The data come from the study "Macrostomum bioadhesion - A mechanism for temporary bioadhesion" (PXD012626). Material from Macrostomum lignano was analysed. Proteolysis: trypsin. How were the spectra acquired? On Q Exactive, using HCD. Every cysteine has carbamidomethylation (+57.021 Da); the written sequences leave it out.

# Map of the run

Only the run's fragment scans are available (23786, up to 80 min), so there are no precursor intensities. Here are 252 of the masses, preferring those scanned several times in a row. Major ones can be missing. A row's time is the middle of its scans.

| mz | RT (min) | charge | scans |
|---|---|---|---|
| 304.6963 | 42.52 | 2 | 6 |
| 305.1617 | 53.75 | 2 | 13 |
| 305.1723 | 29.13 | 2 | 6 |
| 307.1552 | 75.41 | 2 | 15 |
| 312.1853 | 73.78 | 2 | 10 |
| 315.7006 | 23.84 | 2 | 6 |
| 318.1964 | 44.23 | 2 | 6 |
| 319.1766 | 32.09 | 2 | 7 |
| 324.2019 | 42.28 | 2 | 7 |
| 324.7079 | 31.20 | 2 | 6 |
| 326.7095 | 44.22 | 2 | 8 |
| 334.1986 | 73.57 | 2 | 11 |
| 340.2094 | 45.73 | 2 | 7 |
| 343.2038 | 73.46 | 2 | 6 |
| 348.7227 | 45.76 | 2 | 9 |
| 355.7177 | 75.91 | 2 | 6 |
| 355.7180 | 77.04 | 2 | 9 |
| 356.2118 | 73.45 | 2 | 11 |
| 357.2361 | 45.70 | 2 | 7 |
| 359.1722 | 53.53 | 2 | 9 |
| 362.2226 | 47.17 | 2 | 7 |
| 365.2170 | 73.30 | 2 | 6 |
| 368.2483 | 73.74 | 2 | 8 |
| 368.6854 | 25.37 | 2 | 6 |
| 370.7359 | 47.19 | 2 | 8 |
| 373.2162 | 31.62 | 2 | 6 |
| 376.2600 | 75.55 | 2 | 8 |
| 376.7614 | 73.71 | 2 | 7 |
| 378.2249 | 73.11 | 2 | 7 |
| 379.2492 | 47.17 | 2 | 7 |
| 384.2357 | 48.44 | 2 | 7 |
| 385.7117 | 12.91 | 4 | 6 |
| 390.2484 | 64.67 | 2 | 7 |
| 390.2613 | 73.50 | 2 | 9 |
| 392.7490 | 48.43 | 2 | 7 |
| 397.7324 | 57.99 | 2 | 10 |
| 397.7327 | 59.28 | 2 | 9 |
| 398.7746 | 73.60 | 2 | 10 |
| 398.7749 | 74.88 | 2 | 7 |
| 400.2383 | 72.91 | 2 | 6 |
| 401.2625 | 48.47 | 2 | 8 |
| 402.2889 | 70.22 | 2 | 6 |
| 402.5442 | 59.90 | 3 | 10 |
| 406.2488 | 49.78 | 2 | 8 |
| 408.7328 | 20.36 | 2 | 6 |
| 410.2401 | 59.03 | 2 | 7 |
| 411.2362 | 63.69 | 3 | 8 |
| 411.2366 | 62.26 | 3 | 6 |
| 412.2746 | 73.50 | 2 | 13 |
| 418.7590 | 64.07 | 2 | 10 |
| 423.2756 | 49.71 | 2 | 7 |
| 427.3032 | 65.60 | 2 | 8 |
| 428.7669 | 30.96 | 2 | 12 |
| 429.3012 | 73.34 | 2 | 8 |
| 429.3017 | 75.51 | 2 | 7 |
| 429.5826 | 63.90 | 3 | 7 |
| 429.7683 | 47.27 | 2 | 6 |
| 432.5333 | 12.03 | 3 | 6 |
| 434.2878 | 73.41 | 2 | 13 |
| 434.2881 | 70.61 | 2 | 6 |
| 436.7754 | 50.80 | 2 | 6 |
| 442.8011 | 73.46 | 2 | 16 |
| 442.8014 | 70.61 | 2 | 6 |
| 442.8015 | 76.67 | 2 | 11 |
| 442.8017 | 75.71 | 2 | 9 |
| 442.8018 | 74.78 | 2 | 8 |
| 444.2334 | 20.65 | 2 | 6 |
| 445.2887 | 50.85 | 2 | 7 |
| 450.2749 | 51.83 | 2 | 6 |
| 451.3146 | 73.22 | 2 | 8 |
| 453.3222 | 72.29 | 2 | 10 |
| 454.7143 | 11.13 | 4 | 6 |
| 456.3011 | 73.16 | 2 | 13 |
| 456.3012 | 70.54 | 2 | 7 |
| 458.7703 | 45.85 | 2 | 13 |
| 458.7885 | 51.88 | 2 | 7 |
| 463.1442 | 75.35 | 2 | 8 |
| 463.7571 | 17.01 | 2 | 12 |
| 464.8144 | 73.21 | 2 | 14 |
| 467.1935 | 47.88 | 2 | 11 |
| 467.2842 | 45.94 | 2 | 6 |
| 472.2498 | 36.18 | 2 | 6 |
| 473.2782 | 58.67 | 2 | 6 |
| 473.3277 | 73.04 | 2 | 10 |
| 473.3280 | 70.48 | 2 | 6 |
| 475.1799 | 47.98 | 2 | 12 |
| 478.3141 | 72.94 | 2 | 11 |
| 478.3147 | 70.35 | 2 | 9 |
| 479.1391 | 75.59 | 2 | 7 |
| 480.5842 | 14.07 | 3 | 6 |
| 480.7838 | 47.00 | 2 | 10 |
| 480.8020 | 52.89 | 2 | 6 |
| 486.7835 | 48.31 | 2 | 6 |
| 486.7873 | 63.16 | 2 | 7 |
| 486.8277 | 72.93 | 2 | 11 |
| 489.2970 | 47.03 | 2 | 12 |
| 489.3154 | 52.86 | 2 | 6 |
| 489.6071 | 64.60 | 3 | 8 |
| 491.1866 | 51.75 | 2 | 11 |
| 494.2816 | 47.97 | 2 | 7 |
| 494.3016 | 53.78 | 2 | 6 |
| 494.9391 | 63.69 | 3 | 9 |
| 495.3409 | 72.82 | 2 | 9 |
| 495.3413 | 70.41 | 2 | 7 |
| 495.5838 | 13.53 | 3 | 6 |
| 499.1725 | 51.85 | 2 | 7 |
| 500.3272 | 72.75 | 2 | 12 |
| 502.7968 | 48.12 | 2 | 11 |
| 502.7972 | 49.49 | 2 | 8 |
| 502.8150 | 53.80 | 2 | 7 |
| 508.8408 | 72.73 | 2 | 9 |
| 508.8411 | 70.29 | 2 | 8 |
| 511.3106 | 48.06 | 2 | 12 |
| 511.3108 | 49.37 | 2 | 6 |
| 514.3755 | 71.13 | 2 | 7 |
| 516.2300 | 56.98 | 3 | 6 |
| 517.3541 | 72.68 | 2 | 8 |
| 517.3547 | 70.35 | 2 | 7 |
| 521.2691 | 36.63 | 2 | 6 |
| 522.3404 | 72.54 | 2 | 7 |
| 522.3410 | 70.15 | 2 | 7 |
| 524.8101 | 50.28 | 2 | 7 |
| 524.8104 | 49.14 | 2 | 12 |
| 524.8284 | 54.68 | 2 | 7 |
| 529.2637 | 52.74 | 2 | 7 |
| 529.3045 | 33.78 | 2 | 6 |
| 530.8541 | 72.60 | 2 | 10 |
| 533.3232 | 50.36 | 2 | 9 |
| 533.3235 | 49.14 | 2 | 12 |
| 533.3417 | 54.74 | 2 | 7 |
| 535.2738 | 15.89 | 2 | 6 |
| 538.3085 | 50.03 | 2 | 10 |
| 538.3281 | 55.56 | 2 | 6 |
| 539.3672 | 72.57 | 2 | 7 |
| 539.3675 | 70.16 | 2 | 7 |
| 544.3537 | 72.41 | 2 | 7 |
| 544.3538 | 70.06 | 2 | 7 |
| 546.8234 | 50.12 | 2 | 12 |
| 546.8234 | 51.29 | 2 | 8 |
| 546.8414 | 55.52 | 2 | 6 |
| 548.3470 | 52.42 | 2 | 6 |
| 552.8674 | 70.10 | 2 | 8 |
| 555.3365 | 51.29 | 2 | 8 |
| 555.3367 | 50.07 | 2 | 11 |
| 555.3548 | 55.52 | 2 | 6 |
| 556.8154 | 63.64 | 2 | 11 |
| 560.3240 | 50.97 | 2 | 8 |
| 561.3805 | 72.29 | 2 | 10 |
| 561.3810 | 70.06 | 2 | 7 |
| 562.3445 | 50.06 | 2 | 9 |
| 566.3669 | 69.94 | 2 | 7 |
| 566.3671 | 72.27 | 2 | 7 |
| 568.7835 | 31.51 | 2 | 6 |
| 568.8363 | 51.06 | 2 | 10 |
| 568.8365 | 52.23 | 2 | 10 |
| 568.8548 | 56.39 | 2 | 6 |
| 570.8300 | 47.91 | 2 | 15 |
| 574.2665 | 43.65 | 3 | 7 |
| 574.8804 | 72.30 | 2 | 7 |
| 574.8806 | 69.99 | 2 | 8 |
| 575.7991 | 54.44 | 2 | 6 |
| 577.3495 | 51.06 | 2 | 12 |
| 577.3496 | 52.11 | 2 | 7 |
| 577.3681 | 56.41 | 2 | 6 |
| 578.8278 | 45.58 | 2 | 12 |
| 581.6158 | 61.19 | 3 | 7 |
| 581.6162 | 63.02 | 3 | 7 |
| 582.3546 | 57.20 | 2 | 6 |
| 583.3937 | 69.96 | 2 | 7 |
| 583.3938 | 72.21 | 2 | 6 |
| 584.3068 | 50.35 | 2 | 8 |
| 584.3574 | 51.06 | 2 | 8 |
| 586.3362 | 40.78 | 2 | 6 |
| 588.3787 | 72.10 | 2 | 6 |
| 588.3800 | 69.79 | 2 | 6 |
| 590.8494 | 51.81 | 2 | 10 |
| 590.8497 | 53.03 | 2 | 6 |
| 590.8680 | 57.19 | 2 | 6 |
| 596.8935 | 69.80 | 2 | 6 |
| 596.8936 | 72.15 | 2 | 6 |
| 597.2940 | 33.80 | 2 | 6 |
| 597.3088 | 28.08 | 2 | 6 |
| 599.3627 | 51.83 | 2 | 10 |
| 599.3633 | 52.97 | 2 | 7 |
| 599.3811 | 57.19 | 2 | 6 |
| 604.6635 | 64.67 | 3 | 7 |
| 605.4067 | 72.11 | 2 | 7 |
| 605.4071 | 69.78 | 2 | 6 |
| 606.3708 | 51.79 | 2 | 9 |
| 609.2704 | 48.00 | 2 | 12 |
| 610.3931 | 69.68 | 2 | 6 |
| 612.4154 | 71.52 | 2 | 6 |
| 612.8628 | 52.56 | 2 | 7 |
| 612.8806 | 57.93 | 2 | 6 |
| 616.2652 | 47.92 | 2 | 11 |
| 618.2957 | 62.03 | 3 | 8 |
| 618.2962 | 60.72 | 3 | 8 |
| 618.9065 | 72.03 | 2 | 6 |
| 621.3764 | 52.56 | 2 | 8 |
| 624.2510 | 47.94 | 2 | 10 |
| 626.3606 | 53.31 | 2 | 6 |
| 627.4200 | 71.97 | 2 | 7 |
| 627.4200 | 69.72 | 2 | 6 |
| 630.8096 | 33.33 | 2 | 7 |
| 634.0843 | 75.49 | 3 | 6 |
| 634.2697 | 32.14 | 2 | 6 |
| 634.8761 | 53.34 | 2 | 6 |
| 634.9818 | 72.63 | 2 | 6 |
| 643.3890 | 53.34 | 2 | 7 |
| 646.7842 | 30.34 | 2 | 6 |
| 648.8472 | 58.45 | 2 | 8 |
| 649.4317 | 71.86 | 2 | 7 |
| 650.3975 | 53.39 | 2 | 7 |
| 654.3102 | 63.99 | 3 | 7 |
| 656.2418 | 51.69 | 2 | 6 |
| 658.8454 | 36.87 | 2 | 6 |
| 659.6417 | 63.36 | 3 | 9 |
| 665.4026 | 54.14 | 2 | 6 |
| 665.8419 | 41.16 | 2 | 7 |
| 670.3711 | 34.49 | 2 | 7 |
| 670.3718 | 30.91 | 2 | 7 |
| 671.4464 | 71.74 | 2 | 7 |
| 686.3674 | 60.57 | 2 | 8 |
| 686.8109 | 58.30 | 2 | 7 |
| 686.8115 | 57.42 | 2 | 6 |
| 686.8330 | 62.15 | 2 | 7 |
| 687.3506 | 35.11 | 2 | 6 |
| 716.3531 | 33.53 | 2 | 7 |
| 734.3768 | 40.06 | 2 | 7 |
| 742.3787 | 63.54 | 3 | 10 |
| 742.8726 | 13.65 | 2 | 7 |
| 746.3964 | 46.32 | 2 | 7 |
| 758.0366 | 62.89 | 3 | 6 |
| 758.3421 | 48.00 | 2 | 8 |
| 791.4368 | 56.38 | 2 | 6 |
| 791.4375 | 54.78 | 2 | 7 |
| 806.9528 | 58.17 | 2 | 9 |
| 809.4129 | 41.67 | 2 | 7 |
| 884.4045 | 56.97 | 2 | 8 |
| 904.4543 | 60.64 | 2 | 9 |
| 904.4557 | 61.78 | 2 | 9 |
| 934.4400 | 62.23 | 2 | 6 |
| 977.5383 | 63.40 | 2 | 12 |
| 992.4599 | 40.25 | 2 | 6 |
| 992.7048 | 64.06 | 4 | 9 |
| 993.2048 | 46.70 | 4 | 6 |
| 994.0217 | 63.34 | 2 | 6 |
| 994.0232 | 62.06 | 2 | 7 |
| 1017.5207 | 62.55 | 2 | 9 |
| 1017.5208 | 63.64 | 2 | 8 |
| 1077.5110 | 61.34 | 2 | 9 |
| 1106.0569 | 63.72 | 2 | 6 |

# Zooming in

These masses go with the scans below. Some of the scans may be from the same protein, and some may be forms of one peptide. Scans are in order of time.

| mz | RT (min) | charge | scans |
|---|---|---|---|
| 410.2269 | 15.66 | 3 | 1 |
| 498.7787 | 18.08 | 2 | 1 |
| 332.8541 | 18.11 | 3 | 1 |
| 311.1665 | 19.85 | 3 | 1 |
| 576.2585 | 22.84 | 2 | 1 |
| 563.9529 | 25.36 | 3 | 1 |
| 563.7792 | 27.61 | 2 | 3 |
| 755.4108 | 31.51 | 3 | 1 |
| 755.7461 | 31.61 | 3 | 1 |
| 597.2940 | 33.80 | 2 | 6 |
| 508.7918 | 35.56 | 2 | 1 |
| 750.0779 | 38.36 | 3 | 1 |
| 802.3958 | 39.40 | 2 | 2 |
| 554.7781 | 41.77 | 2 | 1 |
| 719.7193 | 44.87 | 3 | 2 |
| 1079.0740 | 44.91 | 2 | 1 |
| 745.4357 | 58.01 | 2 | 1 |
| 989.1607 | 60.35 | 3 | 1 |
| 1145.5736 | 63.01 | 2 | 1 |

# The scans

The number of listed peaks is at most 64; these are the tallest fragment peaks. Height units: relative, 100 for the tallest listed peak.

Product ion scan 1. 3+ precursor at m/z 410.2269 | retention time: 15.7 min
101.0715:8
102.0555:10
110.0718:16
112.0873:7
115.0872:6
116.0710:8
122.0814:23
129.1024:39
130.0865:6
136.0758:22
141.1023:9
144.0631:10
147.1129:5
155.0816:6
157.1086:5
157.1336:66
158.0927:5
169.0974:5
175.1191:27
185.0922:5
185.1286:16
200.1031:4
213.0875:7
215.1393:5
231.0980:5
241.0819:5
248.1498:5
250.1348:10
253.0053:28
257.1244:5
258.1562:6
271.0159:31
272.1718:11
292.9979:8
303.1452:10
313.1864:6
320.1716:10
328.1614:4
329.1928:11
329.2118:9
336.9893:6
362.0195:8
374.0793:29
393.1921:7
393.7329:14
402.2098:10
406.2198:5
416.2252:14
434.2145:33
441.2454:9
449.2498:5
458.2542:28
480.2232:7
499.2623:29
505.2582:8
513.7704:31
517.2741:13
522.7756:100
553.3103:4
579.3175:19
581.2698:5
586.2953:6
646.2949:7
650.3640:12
Peak labels:
175.12  y1
272.17  y2
329.21  y5++
393.73  y6++
458.25  y7++
522.78  y8++
579.32  y9++
185.13  b2
157.11  y1-H2O
158.09  y1-NH3
449.25  y7-H2O++
513.77  y8-H2O++
157.13  a2
102.06  imm. E
112.09  imm. R-NH3
Candidate sequences:
#1 ALEEETKRPR (99%)

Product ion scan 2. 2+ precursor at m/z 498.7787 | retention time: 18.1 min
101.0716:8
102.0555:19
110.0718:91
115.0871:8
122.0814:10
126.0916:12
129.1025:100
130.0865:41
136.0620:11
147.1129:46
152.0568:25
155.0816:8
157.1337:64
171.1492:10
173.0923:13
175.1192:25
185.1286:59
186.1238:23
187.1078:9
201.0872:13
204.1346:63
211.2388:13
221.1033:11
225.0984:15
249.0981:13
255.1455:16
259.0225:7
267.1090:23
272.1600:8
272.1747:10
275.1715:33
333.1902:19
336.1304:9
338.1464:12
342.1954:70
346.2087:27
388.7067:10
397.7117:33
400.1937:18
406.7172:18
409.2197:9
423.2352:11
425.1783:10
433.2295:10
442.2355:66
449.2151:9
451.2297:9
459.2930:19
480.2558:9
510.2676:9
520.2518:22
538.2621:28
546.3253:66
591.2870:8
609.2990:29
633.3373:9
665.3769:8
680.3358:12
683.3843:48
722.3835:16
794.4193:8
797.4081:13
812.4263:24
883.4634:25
Peak labels:
147.11  y1
204.13  y2
275.17  y3
346.21  y4
459.29  y5
546.33  y6
683.38  y7
342.20  y7++
812.43  y8
406.72  y8++
883.46  y9
442.24  y9++
185.13  b2
451.23  b4
538.26  b5
722.38  b7
129.10  y1-H2O
130.09  y1-NH3
186.12  y2-H2O
187.11  y2-NH3
665.38  y7-H2O
333.19  y7-H2O++
794.42  y8-H2O
397.71  y8-H2O++
433.23  y9-H2O++
520.25  b5-H2O
633.34  b6-H2O
157.13  a2
423.24  a4
510.27  a5
173.09  internal AE-CO
201.09  internal AE
225.10  internal HS
249.10  internal EH-H2O
267.11  internal EH
272.16  internal SLA
338.15  internal AEH
409.22  internal HSLA
425.18  internal AEHS
102.06  imm. E
110.07  imm. H
Candidate sequences:
#1 IAEHSLAAGK (99%)

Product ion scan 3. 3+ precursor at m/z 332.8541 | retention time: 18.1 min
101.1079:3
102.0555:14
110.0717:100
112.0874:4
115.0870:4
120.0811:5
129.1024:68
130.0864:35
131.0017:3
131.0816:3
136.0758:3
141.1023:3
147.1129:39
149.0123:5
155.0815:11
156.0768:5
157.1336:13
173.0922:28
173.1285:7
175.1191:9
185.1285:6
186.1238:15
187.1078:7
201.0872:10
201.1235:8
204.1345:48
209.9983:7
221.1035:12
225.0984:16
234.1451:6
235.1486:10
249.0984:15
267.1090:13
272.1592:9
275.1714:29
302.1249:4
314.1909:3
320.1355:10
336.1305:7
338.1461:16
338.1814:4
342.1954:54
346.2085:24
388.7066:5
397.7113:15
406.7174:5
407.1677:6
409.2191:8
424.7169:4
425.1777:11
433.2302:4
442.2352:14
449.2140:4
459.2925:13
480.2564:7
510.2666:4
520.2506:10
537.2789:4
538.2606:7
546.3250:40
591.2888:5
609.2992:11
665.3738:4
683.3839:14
Same neutral mass as scan 2, at another charge and at about the same time. Shared peaks include that scan's y3, y4, y5, y6, y7, y7++, y8++ and y9++.
Peak labels:
147.11  y1
204.13  y2
275.17  y3
346.21  y4
459.29  y5
546.33  y6
683.38  y7
342.20  y7++
406.72  y8++
442.24  y9++
185.13  b2
538.26  b5
129.10  y1-H2O
130.09  y1-NH3
186.12  y2-H2O
187.11  y2-NH3
665.37  y7-H2O
397.71  y8-H2O++
433.23  y9-H2O++
520.25  b5-H2O
157.13  a2
510.27  a5
173.09  internal AE-CO
173.13  internal SL-CO
201.09  internal AE
201.12  internal SL
225.10  internal HS
249.10  internal EH-H2O
267.11  internal EH
272.16  internal SLA
320.14  internal AEH-H2O
338.15  internal AEH
338.18  internal HSL
409.22  internal HSLA
425.18  internal AEHS
101.11  imm. K
102.06  imm. E
110.07  imm. H
Candidate sequences:
#1 IAEHSLAAGK (99%)

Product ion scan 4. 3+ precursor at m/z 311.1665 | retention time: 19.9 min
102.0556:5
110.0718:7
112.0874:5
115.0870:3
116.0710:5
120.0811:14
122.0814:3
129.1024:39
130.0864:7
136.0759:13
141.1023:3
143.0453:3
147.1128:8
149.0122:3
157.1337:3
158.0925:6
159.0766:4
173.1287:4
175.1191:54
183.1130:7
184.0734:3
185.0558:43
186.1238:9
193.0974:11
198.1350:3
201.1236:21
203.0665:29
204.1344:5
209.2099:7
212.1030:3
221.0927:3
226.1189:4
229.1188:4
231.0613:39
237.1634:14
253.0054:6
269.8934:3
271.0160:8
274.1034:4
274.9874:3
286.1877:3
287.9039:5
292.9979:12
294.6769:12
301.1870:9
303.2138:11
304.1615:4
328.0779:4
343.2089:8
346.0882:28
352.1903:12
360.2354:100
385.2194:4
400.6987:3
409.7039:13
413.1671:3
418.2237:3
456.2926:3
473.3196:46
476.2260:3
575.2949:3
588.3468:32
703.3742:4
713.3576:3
Peak labels:
175.12  y1
303.21  y2
360.24  y3
473.32  y4
237.16  y4++
588.35  y5
294.68  y5++
703.37  y6
352.19  y6++
409.70  y7++
229.12  b2
158.09  y1-NH3
286.19  y2-NH3
343.21  y3-NH3
456.29  y4-NH3
400.70  y7-H2O++
201.12  a2
186.12  internal GK
203.07  internal DD-CO
231.06  internal DD
346.09  internal DDD
112.09  imm. R-NH3
Candidate sequences:
#1 LDDDIGKR (99%)

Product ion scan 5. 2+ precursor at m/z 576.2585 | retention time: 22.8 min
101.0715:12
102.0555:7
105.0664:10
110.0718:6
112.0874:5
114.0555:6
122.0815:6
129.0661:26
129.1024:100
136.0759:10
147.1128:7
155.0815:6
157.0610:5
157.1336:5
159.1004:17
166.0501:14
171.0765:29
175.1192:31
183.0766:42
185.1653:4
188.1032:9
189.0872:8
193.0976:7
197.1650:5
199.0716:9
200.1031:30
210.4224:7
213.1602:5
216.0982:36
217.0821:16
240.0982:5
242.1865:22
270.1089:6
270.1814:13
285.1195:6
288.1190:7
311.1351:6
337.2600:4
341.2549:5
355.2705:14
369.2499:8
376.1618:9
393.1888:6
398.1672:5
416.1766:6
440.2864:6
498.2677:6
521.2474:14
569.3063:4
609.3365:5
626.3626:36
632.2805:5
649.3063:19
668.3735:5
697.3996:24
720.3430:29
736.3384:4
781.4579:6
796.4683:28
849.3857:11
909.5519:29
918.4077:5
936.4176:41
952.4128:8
Peak labels:
175.12  y1
720.34  y6
849.39  y7
936.42  y8
216.10  b2
918.41  y8-H2O
199.07  b2-NH3
285.12  b3-H2O
188.10  a2
101.07  imm. Q
102.06  imm. E
112.09  imm. R-NH3
Candidate sequences:
#1 TNSECGQISR (75%)
#2 other (25%)

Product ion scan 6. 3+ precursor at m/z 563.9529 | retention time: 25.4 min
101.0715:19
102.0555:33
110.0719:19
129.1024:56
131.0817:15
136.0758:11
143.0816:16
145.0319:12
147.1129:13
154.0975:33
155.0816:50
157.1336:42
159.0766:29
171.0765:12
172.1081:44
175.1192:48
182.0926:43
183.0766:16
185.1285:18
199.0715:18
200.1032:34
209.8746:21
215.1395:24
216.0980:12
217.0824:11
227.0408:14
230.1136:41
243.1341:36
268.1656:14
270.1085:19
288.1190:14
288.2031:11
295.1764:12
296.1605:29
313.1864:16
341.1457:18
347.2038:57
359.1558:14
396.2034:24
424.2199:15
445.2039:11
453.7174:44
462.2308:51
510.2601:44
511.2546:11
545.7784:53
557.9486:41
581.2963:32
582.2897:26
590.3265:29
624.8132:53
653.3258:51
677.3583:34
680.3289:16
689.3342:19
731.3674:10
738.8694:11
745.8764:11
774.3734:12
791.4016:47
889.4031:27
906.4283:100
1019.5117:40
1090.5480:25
Peak labels:
175.12  y1
347.20  y3
462.23  y4
590.33  y5
677.36  y6
791.40  y7
396.20  y7++
906.43  y8
453.72  y8++
1019.51  y9
510.26  y9++
1090.55  y10
545.78  y10++
581.30  y11++
624.81  y12++
689.33  y13++
745.88  y14++
200.10  b2
313.19  b3
445.20  y4-NH3
774.37  y7-NH3
889.40  y8-NH3
680.33  y13-H2O++
182.09  b2-H2O
183.08  b2-NH3
295.18  b3-H2O
296.16  b3-NH3
424.22  b4-H2O
511.25  b5-H2O
582.29  b6-H2O
653.33  b7-H2O
101.07  a1
172.11  a2
557.95  parent-H2O+++
131.08  internal SA-CO
143.08  internal AA
157.13  internal AL-CO
159.08  internal SA
185.13  internal AL
199.07  internal ES-H2O
215.14  internal LE-CO
217.08  internal ES
230.11  internal SAA
243.13  internal LE
270.11  internal ESA-H2O
288.12  internal ESA
359.16  internal ESAA
102.06  imm. E
Candidate sequences:
#1 QALESAAIDNSKDTAR (99%)

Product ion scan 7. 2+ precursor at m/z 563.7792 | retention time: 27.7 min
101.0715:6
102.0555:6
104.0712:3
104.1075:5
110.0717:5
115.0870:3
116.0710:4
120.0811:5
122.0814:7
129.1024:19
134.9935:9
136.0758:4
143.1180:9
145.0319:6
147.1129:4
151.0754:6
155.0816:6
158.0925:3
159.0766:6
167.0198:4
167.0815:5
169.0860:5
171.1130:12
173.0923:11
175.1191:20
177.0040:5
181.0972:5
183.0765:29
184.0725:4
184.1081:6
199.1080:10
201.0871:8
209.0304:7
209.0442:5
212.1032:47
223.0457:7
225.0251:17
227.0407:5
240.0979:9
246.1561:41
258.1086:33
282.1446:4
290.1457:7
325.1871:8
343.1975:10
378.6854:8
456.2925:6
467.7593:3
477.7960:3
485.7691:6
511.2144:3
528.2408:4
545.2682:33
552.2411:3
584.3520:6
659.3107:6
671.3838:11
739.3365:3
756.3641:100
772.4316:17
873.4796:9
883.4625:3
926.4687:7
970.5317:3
Peak labels:
175.12  y1
246.16  y2
545.27  y5
659.31  y6
756.36  y7
378.69  y7++
926.47  y9
201.09  b2
258.11  b3
158.09  y1-NH3
528.24  y5-NH3
739.34  y7-NH3
183.08  b2-H2O
240.10  b3-H2O
102.06  a1
173.09  a2
143.12  internal GL-CO
171.11  internal GL
184.11  internal PN-CO
212.10  internal PN
325.19  internal LPN
511.21  internal PNPSD
Candidate sequences:
#1 EAGLPNPSDAR (99%)

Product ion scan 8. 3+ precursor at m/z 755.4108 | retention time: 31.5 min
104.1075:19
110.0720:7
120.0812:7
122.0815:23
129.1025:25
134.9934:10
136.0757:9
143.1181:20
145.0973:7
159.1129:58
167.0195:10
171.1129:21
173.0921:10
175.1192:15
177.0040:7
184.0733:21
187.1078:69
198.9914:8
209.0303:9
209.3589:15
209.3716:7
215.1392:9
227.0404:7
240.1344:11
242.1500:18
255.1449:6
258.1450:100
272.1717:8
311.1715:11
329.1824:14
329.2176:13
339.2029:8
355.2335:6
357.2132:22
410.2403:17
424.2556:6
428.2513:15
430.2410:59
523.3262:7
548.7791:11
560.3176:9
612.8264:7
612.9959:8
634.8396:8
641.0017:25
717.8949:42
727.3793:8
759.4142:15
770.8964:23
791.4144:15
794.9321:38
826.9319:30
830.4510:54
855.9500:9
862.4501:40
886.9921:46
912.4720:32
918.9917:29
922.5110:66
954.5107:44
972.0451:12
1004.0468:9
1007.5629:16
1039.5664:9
Peak labels:
175.12  y1
272.17  y2
430.24  y4
548.78  y11++
612.83  y12++
717.89  y14++
791.41  y15++
826.93  y16++
862.45  y17++
918.99  y18++
954.51  y19++
1004.05  y20++
1039.57  y21++
187.11  b2
258.15  b3
357.21  b4
428.25  b5
830.45  b9
255.14  y2-NH3
759.41  y15-CH4SO++
794.93  y16-CH4SO++
886.99  y18-CH4SO++
922.51  y19-CH4SO++
972.05  y20-CH4SO++
1007.56  y21-CH4SO++
240.13  b3-H2O
339.20  b4-H2O
410.24  b5-H2O
523.33  b6-H2O
159.11  a2
329.22  a4
143.12  internal VA-CO
171.11  internal VA
242.15  internal AVA
355.23  internal AVAL
Candidate sequences:
#1 SVAVALAAM[+15.9949]PLKPRPSGGDSAPR (99%)

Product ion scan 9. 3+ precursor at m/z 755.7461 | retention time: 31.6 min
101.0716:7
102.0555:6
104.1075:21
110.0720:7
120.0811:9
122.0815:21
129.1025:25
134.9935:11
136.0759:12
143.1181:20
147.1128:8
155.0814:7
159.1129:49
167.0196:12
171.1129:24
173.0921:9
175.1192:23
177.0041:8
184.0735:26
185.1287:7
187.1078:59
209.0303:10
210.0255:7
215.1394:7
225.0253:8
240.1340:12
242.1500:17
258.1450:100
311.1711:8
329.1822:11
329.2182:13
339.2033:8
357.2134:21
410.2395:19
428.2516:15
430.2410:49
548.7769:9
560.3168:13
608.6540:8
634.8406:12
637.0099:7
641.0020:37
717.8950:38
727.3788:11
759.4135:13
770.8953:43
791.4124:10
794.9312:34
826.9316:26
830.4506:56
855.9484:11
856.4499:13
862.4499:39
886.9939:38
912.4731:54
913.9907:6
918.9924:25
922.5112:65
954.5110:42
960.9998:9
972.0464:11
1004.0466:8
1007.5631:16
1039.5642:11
Peak labels:
175.12  y1
430.24  y4
548.78  y11++
717.90  y14++
791.41  y15++
826.93  y16++
862.45  y17++
918.99  y18++
954.51  y19++
1004.05  y20++
1039.56  y21++
187.11  b2
258.15  b3
357.21  b4
428.25  b5
830.45  b9
759.41  y15-CH4SO++
794.93  y16-CH4SO++
886.99  y18-CH4SO++
922.51  y19-CH4SO++
972.05  y20-CH4SO++
1007.56  y21-CH4SO++
240.13  b3-H2O
339.20  b4-H2O
410.24  b5-H2O
159.11  a2
329.22  a4
143.12  internal VA-CO
171.11  internal VA
185.13  internal AL
242.15  internal AVA
Candidate sequences:
#1 SVAVALAAM[+15.9949]PLKPRPSGGDSAPR selected as M+1 (99%)

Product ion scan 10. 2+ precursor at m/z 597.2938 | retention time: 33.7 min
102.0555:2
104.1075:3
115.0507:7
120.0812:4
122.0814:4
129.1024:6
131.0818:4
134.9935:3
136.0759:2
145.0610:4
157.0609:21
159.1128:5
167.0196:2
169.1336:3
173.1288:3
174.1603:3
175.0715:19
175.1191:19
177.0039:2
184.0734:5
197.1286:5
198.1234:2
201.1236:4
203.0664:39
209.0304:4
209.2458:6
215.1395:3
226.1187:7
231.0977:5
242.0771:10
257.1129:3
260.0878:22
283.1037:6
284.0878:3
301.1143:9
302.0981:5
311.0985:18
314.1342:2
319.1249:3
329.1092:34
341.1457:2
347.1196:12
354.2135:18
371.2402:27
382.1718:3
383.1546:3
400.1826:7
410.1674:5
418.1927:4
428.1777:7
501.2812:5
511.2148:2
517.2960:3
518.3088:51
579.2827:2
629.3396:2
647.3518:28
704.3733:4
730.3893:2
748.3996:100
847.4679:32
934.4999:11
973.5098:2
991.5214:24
Peak labels:
175.12  y1
371.24  y3
518.31  y4
647.35  y5
748.40  y6
847.47  y7
934.50  y8
991.52  y9
203.07  b2
260.09  b3
347.12  b4
354.21  y3-NH3
501.28  y4-NH3
629.34  y5-H2O
730.39  y6-H2O
973.51  y9-H2O
242.08  b3-H2O
329.11  b4-H2O
428.18  b5-H2O
175.07  a2
319.12  a4
145.06  internal GS
169.13  internal PV-CO
173.13  internal VT-CO
197.13  internal PV
201.12  internal VT
231.10  internal TE
102.06  imm. E
120.08  imm. F
Candidate sequences:
#1 SDGSVTEFPVR (99%)

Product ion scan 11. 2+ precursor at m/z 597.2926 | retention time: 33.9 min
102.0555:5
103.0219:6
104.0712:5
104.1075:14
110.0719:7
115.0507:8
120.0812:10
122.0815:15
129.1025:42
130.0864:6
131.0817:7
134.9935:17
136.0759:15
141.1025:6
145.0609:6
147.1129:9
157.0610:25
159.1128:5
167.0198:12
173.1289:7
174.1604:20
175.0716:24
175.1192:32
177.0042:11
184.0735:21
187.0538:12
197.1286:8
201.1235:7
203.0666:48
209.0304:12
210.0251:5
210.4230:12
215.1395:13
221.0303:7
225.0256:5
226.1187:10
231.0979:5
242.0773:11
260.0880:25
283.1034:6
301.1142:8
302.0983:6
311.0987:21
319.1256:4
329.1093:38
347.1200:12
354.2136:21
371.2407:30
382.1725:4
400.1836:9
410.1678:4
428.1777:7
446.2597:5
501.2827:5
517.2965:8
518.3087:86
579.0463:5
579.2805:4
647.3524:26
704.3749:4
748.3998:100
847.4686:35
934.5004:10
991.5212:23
Same precursor as scan 10 and at about the same time. Recurring here: that scan's y1, y3, y4, y5, y6, y7, y8 and y9.
Peak labels:
175.12  y1
371.24  y3
518.31  y4
647.35  y5
748.40  y6
847.47  y7
934.50  y8
991.52  y9
203.07  b2
260.09  b3
347.12  b4
354.21  y3-NH3
501.28  y4-NH3
242.08  b3-H2O
329.11  b4-H2O
428.18  b5-H2O
175.07  a2
319.13  a4
145.06  internal GS
173.13  internal VT-CO
197.13  internal PV
201.12  internal VT
231.10  internal TE
102.06  imm. E
120.08  imm. F
Candidate sequences:
#1 SDGSVTEFPVR (99%)

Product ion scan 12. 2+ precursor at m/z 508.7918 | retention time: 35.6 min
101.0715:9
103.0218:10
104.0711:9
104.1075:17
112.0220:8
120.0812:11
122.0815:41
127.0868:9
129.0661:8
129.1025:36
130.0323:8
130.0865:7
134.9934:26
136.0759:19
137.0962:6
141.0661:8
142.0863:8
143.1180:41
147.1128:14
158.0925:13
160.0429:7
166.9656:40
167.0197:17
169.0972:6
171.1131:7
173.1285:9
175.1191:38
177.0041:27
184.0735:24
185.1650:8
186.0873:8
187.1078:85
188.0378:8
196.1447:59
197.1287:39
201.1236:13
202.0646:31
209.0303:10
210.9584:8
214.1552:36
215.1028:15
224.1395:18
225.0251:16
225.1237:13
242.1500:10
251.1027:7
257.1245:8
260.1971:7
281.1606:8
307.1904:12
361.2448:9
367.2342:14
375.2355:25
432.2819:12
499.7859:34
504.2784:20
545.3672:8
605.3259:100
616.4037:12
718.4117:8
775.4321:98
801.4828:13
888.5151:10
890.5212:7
Peak labels:
175.12  y1
375.24  y3
504.28  y4
605.33  y5
718.41  y6
775.43  y7
888.52  y8
242.15  b2
158.09  y1-NH3
224.14  b2-H2O
225.12  b2-NH3
281.16  b3-H2O
101.07  a1
214.16  a2
499.79  parent-H2O++
Candidate sequences:
#1 QLGITESLR (99%)

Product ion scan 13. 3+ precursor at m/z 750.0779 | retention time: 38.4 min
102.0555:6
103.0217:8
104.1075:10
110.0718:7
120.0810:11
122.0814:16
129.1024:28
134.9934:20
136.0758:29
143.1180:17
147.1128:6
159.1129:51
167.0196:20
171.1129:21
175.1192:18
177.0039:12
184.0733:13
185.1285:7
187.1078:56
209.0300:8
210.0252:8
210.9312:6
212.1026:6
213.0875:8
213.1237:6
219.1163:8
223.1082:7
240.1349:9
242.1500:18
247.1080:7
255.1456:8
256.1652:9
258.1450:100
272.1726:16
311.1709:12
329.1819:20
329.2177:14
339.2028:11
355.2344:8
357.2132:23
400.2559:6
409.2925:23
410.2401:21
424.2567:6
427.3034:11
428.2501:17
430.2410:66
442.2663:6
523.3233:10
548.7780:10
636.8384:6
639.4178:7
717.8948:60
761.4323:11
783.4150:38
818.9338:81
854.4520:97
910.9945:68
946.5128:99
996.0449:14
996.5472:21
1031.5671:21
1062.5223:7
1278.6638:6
Against scan 8, the neutral mass is about 16.00 Da lighter. The peaks in common include that scan's b3, b4, b5, y1, y2, y4, y11++ and y14++. Shifted by that mass, divided by the ion's charge: that scan's y15++ to 783.42, y16++ to 818.93, y17++ to 854.45, y18++ to 910.99, y19++ to 946.51.
Peak labels:
175.12  y1
272.17  y2
430.24  y4
548.78  y11++
717.89  y14++
783.42  y15++
818.93  y16++
854.45  y17++
910.99  y18++
946.51  y19++
996.04  y20++
1031.57  y21++
187.11  b2
258.15  b3
357.21  b4
428.25  b5
255.15  y2-NH3
240.13  b3-H2O
339.20  b4-H2O
410.24  b5-H2O
523.32  b6-H2O
159.11  a2
329.22  a4
400.26  a5
143.12  internal VA-CO
171.11  internal VA
185.13  internal AL
242.15  internal AVA
256.17  internal ALA
355.23  internal AVAL
996.55  y20++ 13C
Candidate sequences:
#1 SVAVALAAMPLKPRPSGGDSAPR (99%)

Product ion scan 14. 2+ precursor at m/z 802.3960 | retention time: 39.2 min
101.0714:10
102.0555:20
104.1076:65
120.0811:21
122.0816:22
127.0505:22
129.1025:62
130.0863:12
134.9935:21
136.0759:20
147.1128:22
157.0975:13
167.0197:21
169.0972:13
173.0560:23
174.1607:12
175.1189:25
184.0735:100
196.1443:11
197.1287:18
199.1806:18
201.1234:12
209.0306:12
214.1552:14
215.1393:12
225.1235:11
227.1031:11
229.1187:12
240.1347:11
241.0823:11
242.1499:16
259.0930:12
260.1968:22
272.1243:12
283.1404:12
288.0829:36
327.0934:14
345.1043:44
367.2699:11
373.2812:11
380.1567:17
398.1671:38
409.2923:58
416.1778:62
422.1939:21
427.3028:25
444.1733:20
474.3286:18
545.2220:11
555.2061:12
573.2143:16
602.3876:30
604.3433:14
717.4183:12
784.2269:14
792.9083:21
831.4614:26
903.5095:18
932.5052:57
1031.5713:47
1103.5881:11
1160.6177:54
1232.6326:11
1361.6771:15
Peak labels:
147.11  y1
260.20  y2
373.28  y3
474.33  y4
602.39  y6
717.42  y7
831.46  y8
932.51  y9
1031.57  y10
1160.62  y11
173.06  b2
288.08  b3
345.10  b4
444.17  b5
573.21  b6
129.10  y1-H2O
130.09  y1-NH3
327.09  b4-H2O
555.21  b6-H2O
416.18  a5
545.22  a6
272.12  internal DGV
102.06  imm. E
Candidate sequences:
#1 N[+0.9840]GDGVEVTNDGATILK (99%)

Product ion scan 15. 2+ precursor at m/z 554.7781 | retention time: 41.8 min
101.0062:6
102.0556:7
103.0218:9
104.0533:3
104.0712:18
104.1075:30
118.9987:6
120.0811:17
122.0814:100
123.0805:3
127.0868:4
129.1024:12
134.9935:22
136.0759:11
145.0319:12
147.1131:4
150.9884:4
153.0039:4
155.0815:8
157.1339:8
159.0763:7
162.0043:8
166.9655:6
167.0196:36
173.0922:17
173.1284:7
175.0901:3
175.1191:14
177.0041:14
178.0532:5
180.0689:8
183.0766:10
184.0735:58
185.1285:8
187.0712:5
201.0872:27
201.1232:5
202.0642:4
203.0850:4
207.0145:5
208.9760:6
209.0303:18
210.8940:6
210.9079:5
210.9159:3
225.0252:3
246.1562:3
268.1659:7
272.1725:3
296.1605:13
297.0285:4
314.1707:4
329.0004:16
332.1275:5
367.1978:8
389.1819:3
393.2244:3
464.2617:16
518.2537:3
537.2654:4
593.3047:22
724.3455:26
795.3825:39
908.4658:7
Peak labels:
175.12  y1
246.16  y2
393.22  y3
464.26  y4
593.30  y5
724.35  y6
795.38  y7
908.47  y8
201.09  b2
314.17  b3
183.08  b2-H2O
296.16  b3-H2O
367.20  b4-H2O
102.06  a1
173.09  a2
332.13  internal AME
104.05  imm. M
120.08  imm. F
Candidate sequences:
#1 EAIAMEAFAR (99%)

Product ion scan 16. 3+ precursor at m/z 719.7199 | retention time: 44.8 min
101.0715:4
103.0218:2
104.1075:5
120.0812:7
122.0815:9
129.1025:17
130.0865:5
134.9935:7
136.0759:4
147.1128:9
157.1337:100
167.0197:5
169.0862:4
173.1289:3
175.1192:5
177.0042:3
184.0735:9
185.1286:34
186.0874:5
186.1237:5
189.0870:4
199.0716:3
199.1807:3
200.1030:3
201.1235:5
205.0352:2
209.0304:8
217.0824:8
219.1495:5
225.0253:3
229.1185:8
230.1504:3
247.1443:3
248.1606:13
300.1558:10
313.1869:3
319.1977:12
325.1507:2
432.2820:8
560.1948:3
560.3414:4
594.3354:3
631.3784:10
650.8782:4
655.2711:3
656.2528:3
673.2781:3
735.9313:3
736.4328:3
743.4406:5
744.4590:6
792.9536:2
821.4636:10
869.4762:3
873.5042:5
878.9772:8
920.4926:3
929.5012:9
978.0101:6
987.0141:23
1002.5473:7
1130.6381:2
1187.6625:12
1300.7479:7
Peak labels:
147.11  y1
248.16  y2
319.20  y3
432.28  y4
560.34  y5
631.38  y6
744.46  y7
873.50  y8
1002.55  y9
1130.64  y10
1187.66  y11
594.34  y11++
1300.75  y12
650.88  y12++
735.93  y14++
792.95  y15++
821.46  y16++
878.98  y17++
929.50  y18++
987.01  y19++
185.13  b2
300.16  b3
129.10  y1-H2O
130.09  y1-NH3
230.15  y2-H2O
920.49  y18-H2O++
978.01  y19-H2O++
157.13  a2
186.12  internal GK
189.09  internal DT-CO
199.07  internal DT-H2O
200.10  internal AQ
201.12  internal LD-CO
217.08  internal DT
229.12  internal LD
313.19  internal IAQ
101.07  imm. Q
736.43  y14++ 13C
Candidate sequences:
#1 ALDTDGNGLLGKEEIAQLATK (99%)

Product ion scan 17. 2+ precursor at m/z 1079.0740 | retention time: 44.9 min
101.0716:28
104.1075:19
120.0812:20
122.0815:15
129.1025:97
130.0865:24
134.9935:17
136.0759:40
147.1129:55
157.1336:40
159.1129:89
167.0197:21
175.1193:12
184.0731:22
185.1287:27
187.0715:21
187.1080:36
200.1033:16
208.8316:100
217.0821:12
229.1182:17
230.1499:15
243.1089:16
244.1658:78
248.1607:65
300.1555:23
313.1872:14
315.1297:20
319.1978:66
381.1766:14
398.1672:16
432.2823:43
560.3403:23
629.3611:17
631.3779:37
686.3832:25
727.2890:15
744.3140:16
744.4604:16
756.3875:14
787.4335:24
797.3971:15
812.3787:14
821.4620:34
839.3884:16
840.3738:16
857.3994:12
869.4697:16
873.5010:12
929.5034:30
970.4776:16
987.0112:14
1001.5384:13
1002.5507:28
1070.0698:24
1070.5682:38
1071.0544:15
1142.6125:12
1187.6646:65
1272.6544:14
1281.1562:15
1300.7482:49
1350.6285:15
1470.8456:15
The same neutral mass as scan 16, at another charge and at about the same time. The peaks in common include scan 16's y7, y8, y9, y11, y12, y16++, y18++ and y19++.
Peak labels:
147.11  y1
248.16  y2
319.20  y3
432.28  y4
560.34  y5
631.38  y6
744.46  y7
873.50  y8
1002.55  y9
1187.66  y11
1300.75  y12
1470.85  y14
821.46  y16++
929.50  y18++
987.01  y19++
185.13  b2
300.16  b3
744.31  b8
857.40  b9
970.48  b10
129.10  y1-H2O
130.09  y1-NH3
230.15  y2-H2O
727.29  b8-NH3
839.39  b9-H2O
840.37  b9-NH3
157.13  a2
1070.07  parent-H2O++
1070.57  parent-NH3++
200.10  internal AQ
217.08  internal DT
229.12  internal LD
313.19  internal IAQ
101.07  imm. Q
Candidate sequences:
#1 ALDTDGNGLLGKEEIAQLATK (99%)
Probably mixed in: SVGDGEQVEFDVVQGDKGLEAANVTGPGGTAVK (3+), giving b2 187.11, y7 629.36, y8 686.38, y9 787.43, y13 1142.61

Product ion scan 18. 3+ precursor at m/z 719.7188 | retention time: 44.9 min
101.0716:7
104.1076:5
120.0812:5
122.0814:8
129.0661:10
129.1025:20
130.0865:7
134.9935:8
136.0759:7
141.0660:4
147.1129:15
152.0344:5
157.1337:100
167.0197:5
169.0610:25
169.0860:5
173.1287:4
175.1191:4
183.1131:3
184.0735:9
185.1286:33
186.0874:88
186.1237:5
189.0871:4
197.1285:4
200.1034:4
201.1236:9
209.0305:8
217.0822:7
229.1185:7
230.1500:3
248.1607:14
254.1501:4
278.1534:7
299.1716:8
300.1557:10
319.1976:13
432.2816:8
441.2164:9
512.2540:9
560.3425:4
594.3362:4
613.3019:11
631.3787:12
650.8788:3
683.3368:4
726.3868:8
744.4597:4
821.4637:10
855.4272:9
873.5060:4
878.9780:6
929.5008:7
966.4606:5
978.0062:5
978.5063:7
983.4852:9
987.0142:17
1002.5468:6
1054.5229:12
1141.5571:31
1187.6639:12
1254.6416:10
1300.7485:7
The same neutral mass as scan 17, in a different charge state and at about the same time. The peaks in common include that scan's y7, y8, y9, y11, y12, y16++, y18++ and y19++.
Peak labels:
147.11  y1
248.16  y2
319.20  y3
432.28  y4
560.34  y5
631.38  y6
744.46  y7
873.51  y8
1002.55  y9
1187.66  y11
594.34  y11++
1300.75  y12
650.88  y12++
821.46  y16++
878.98  y17++
929.50  y18++
987.01  y19++
185.13  b2
300.16  b3
129.10  y1-H2O
130.09  y1-NH3
230.15  y2-H2O
978.01  y19-H2O++
978.51  y19-NH3++
157.13  a2
186.12  internal GK
189.09  internal DT-CO
200.10  internal AQ
201.12  internal LD-CO
217.08  internal DT
229.12  internal LD
101.07  imm. Q
Candidate sequences:
#1 ALDTDGNGLLGKEEIAQLATK (99%)
Probably mixed in: GQISAQELTAYMK (2+), giving b2 186.09, y2 278.15, b3 299.17, y3 441.22, y4 512.25, y5 613.30, y6 726.39, y7 855.43, y8 983.49, y9 1054.52, y10 1141.56, y11 1254.64

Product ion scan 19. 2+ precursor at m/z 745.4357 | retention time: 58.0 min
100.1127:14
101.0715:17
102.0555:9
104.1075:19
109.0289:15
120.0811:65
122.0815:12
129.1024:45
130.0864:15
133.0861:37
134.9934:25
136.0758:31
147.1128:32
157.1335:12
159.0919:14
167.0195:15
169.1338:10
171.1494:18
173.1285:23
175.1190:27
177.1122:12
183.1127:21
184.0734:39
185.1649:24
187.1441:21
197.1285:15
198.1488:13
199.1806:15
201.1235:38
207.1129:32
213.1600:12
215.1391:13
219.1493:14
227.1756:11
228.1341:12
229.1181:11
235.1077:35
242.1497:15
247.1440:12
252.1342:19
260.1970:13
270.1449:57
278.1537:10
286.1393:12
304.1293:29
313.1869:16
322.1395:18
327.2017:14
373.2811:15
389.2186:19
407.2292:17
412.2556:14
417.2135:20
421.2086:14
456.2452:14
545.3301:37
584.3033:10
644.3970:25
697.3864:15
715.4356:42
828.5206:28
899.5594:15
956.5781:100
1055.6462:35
Peak labels:
147.11  y1
260.20  y2
373.28  y3
545.33  y5
644.40  y6
715.44  y7
828.52  y8
899.56  y9
956.58  y10
1055.65  y11
201.12  b2
129.10  y1-H2O
130.09  y1-NH3
183.11  b2-H2O
270.14  b3-H2O
417.21  b4-H2O
173.13  a2
199.18  internal LI-CO
207.11  internal SF-CO
219.15  internal FV-CO
227.18  internal LI
228.13  internal VGA
229.12  internal DL
235.11  internal SF
242.15  internal GAI
247.14  internal FV
286.14  internal GDL
304.13  internal SSF-H2O
313.19  internal GAIA
322.14  internal SSF
421.21  internal SSFV
120.08  imm. F
Candidate sequences:
#1 LSSFVGAIAVGDLIK (99%)

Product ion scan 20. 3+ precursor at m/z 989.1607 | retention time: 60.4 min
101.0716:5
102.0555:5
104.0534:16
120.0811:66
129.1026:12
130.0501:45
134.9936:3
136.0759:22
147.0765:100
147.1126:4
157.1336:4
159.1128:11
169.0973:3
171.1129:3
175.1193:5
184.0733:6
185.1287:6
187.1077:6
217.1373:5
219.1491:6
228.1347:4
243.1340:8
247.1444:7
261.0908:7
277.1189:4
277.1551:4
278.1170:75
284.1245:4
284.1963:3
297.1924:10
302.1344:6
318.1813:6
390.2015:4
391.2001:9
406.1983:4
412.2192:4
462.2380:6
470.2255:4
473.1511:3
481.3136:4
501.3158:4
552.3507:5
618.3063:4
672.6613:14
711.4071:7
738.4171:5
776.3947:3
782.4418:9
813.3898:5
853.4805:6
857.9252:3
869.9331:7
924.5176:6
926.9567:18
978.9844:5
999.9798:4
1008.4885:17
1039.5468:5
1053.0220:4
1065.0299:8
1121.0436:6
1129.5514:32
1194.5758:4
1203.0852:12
Peak labels:
147.08  y1
278.12  y2
391.20  y3
462.24  y4
187.11  b2
302.13  b3
470.23  b5
711.41  b7
782.44  b8
853.48  b9
924.52  b10
1039.55  b11
813.39  b17++
869.93  b18++
926.96  b19++
1008.49  b20++
1065.03  b21++
1129.55  b22++
1203.09  b23++
130.05  y1-NH3
261.09  y2-NH3
169.10  b2-H2O
284.12  b3-H2O
999.98  b20-NH3++
1121.04  b22-NH3++
1194.58  b23-NH3++
159.11  a2
157.13  internal LA-CO
171.11  internal VA
185.13  internal LA
219.15  internal FV-CO
228.13  internal NL
243.13  internal LE
247.14  internal FV
277.12  internal EF
277.16  internal YL
284.20  internal VAL
297.19  internal PAK
318.18  internal FVA
390.20  internal LEF
406.20  internal YLE
412.22  internal DPAK
481.31  internal PAKLA
552.35  internal PAKLAA
101.07  imm. Q
102.06  imm. E
104.05  imm. M
120.08  imm. F
136.08  imm. Y
Candidate sequences:
#1 SVDPAKLAAADKDGDGNLNYLEFVALMQ (99%)

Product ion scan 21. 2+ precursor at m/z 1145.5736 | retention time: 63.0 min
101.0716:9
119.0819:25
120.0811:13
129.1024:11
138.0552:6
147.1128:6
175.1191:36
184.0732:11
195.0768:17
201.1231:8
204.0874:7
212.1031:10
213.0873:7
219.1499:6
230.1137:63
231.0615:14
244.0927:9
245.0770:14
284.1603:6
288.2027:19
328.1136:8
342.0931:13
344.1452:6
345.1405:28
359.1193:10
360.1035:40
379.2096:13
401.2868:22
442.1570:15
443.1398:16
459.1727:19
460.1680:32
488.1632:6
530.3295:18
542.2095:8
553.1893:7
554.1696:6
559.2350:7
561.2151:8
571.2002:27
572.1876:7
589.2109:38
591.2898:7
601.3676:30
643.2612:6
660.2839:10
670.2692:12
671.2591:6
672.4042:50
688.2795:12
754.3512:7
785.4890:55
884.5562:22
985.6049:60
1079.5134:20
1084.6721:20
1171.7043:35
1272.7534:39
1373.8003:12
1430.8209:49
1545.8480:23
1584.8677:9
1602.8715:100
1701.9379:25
Peak labels:
175.12  y1
288.20  y2
401.29  y3
530.33  y4
601.37  y5
672.40  y6
785.49  y7
884.56  y8
985.60  y9
1084.67  y10
1171.70  y11
1272.75  y12
1373.80  y13
1430.82  y14
1545.85  y15
1602.87  y16
1701.94  y17
230.11  b2
345.14  b3
460.17  b4
589.21  b5
688.28  b6
1584.87  y16-H2O
212.10  b2-H2O
213.09  b2-NH3
328.11  b3-NH3
442.16  b4-H2O
443.14  b4-NH3
571.20  b5-H2O
572.19  b5-NH3
670.27  b6-H2O
561.22  a5
660.28  a6
201.12  internal VT
231.06  internal DD
244.09  internal QD
245.08  internal DE
342.09  internal DDE-H2O
344.15  internal DEV
359.12  internal QDD
360.10  internal DDE
459.17  internal DDEV
488.16  internal QDDE
101.07  imm. Q
Candidate sequences:
#1 TQDDEVGDGTTSVTVLAAELLR (99%)

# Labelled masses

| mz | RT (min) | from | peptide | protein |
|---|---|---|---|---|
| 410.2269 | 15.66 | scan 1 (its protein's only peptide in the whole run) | ALEEETKRPR | ANK_REP_REGION domain-containing protein (A0A1I8IW45) (rests on one peptide) |
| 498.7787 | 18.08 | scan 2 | IAEHSLAAGK | adenosine kinase (A0A1I8IAV0) |
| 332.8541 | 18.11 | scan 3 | IAEHSLAAGK | adenosine kinase (A0A1I8IAV0) |
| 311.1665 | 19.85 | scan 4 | LDDDIGKR | adenosine kinase (A0A1I8IAV0) |
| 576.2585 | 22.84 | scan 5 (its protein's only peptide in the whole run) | TNSECGQISR (uncertain) | ANK_REP_REGION domain-containing protein (A0A1I8F323), if the peptide is right (rests on one peptide) |
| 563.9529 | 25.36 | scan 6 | QALESAAIDNSKDTAR | T-complex protein 1 subunit beta (A0A267HB37) |
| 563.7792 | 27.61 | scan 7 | EAGLPNPSDAR | adenosine kinase (A0A1I8IAV0) |
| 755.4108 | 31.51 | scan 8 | SVAVALAAM[+15.9949]PLKPRPSGGDSAPR | adenosine kinase (A0A1I8IAV0) |
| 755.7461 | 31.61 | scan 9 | SVAVALAAM[+15.9949]PLKPRPSGGDSAPR selected as M+1 | adenosine kinase (A0A1I8IAV0) |
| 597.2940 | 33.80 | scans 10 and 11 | SDGSVTEFPVR | adenosine kinase (A0A1I8IAV0) |
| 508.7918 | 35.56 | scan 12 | QLGITESLR | T-complex protein 1 subunit beta (A0A267HB37) |
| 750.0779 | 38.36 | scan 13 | SVAVALAAMPLKPRPSGGDSAPR | adenosine kinase (A0A1I8IAV0) |
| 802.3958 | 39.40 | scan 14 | N[+0.9840]GDGVEVTNDGATILK | T-complex protein 1 subunit beta (A0A267HB37) |
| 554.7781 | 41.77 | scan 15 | EAIAMEAFAR | T-complex protein 1 subunit beta (A0A267HB37) |
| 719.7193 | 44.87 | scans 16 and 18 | ALDTDGNGLLGKEEIAQLATK | EF-hand domain-containing protein (A0A267EEY6) |
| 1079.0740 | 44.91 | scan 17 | ALDTDGNGLLGKEEIAQLATK | EF-hand domain-containing protein (A0A267EEY6) |
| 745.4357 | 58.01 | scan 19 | LSSFVGAIAVGDLIK | T-complex protein 1 subunit beta (A0A267HB37) |
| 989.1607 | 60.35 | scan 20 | SVDPAKLAAADKDGDGNLNYLEFVALMQ | EF-hand domain-containing protein (A0A267EEY6) |
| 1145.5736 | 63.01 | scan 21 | TQDDEVGDGTTSVTVLAAELLR | T-complex protein 1 subunit beta (A0A267HB37) |

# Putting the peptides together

- Scans 2, 3, 4, 7, 8, 9, 10, 11 and 13: 5 peptides of adenosine kinase (A0A1I8IAV0). These scans cover residues 273-280, 364-373, 415-448 and 466-476 of its 846 residues.
- Scans 6, 12, 14, 15, 19 and 21: 6 peptides of T-complex protein 1 subunit beta (BOX15_Mlig009724g1, A0A267HB37). These scans cover residues 24-38, 55-70, 88-109, 137-152, 430-439 and 488-496 of its 530 residues.
- Scans 16, 17, 18 and 20: 2 peptides of EF-hand domain-containing protein (BOX15_Mlig022284g1, A0A267EEY6). These scans cover residues 111-131 and 135-162 of its 162 residues.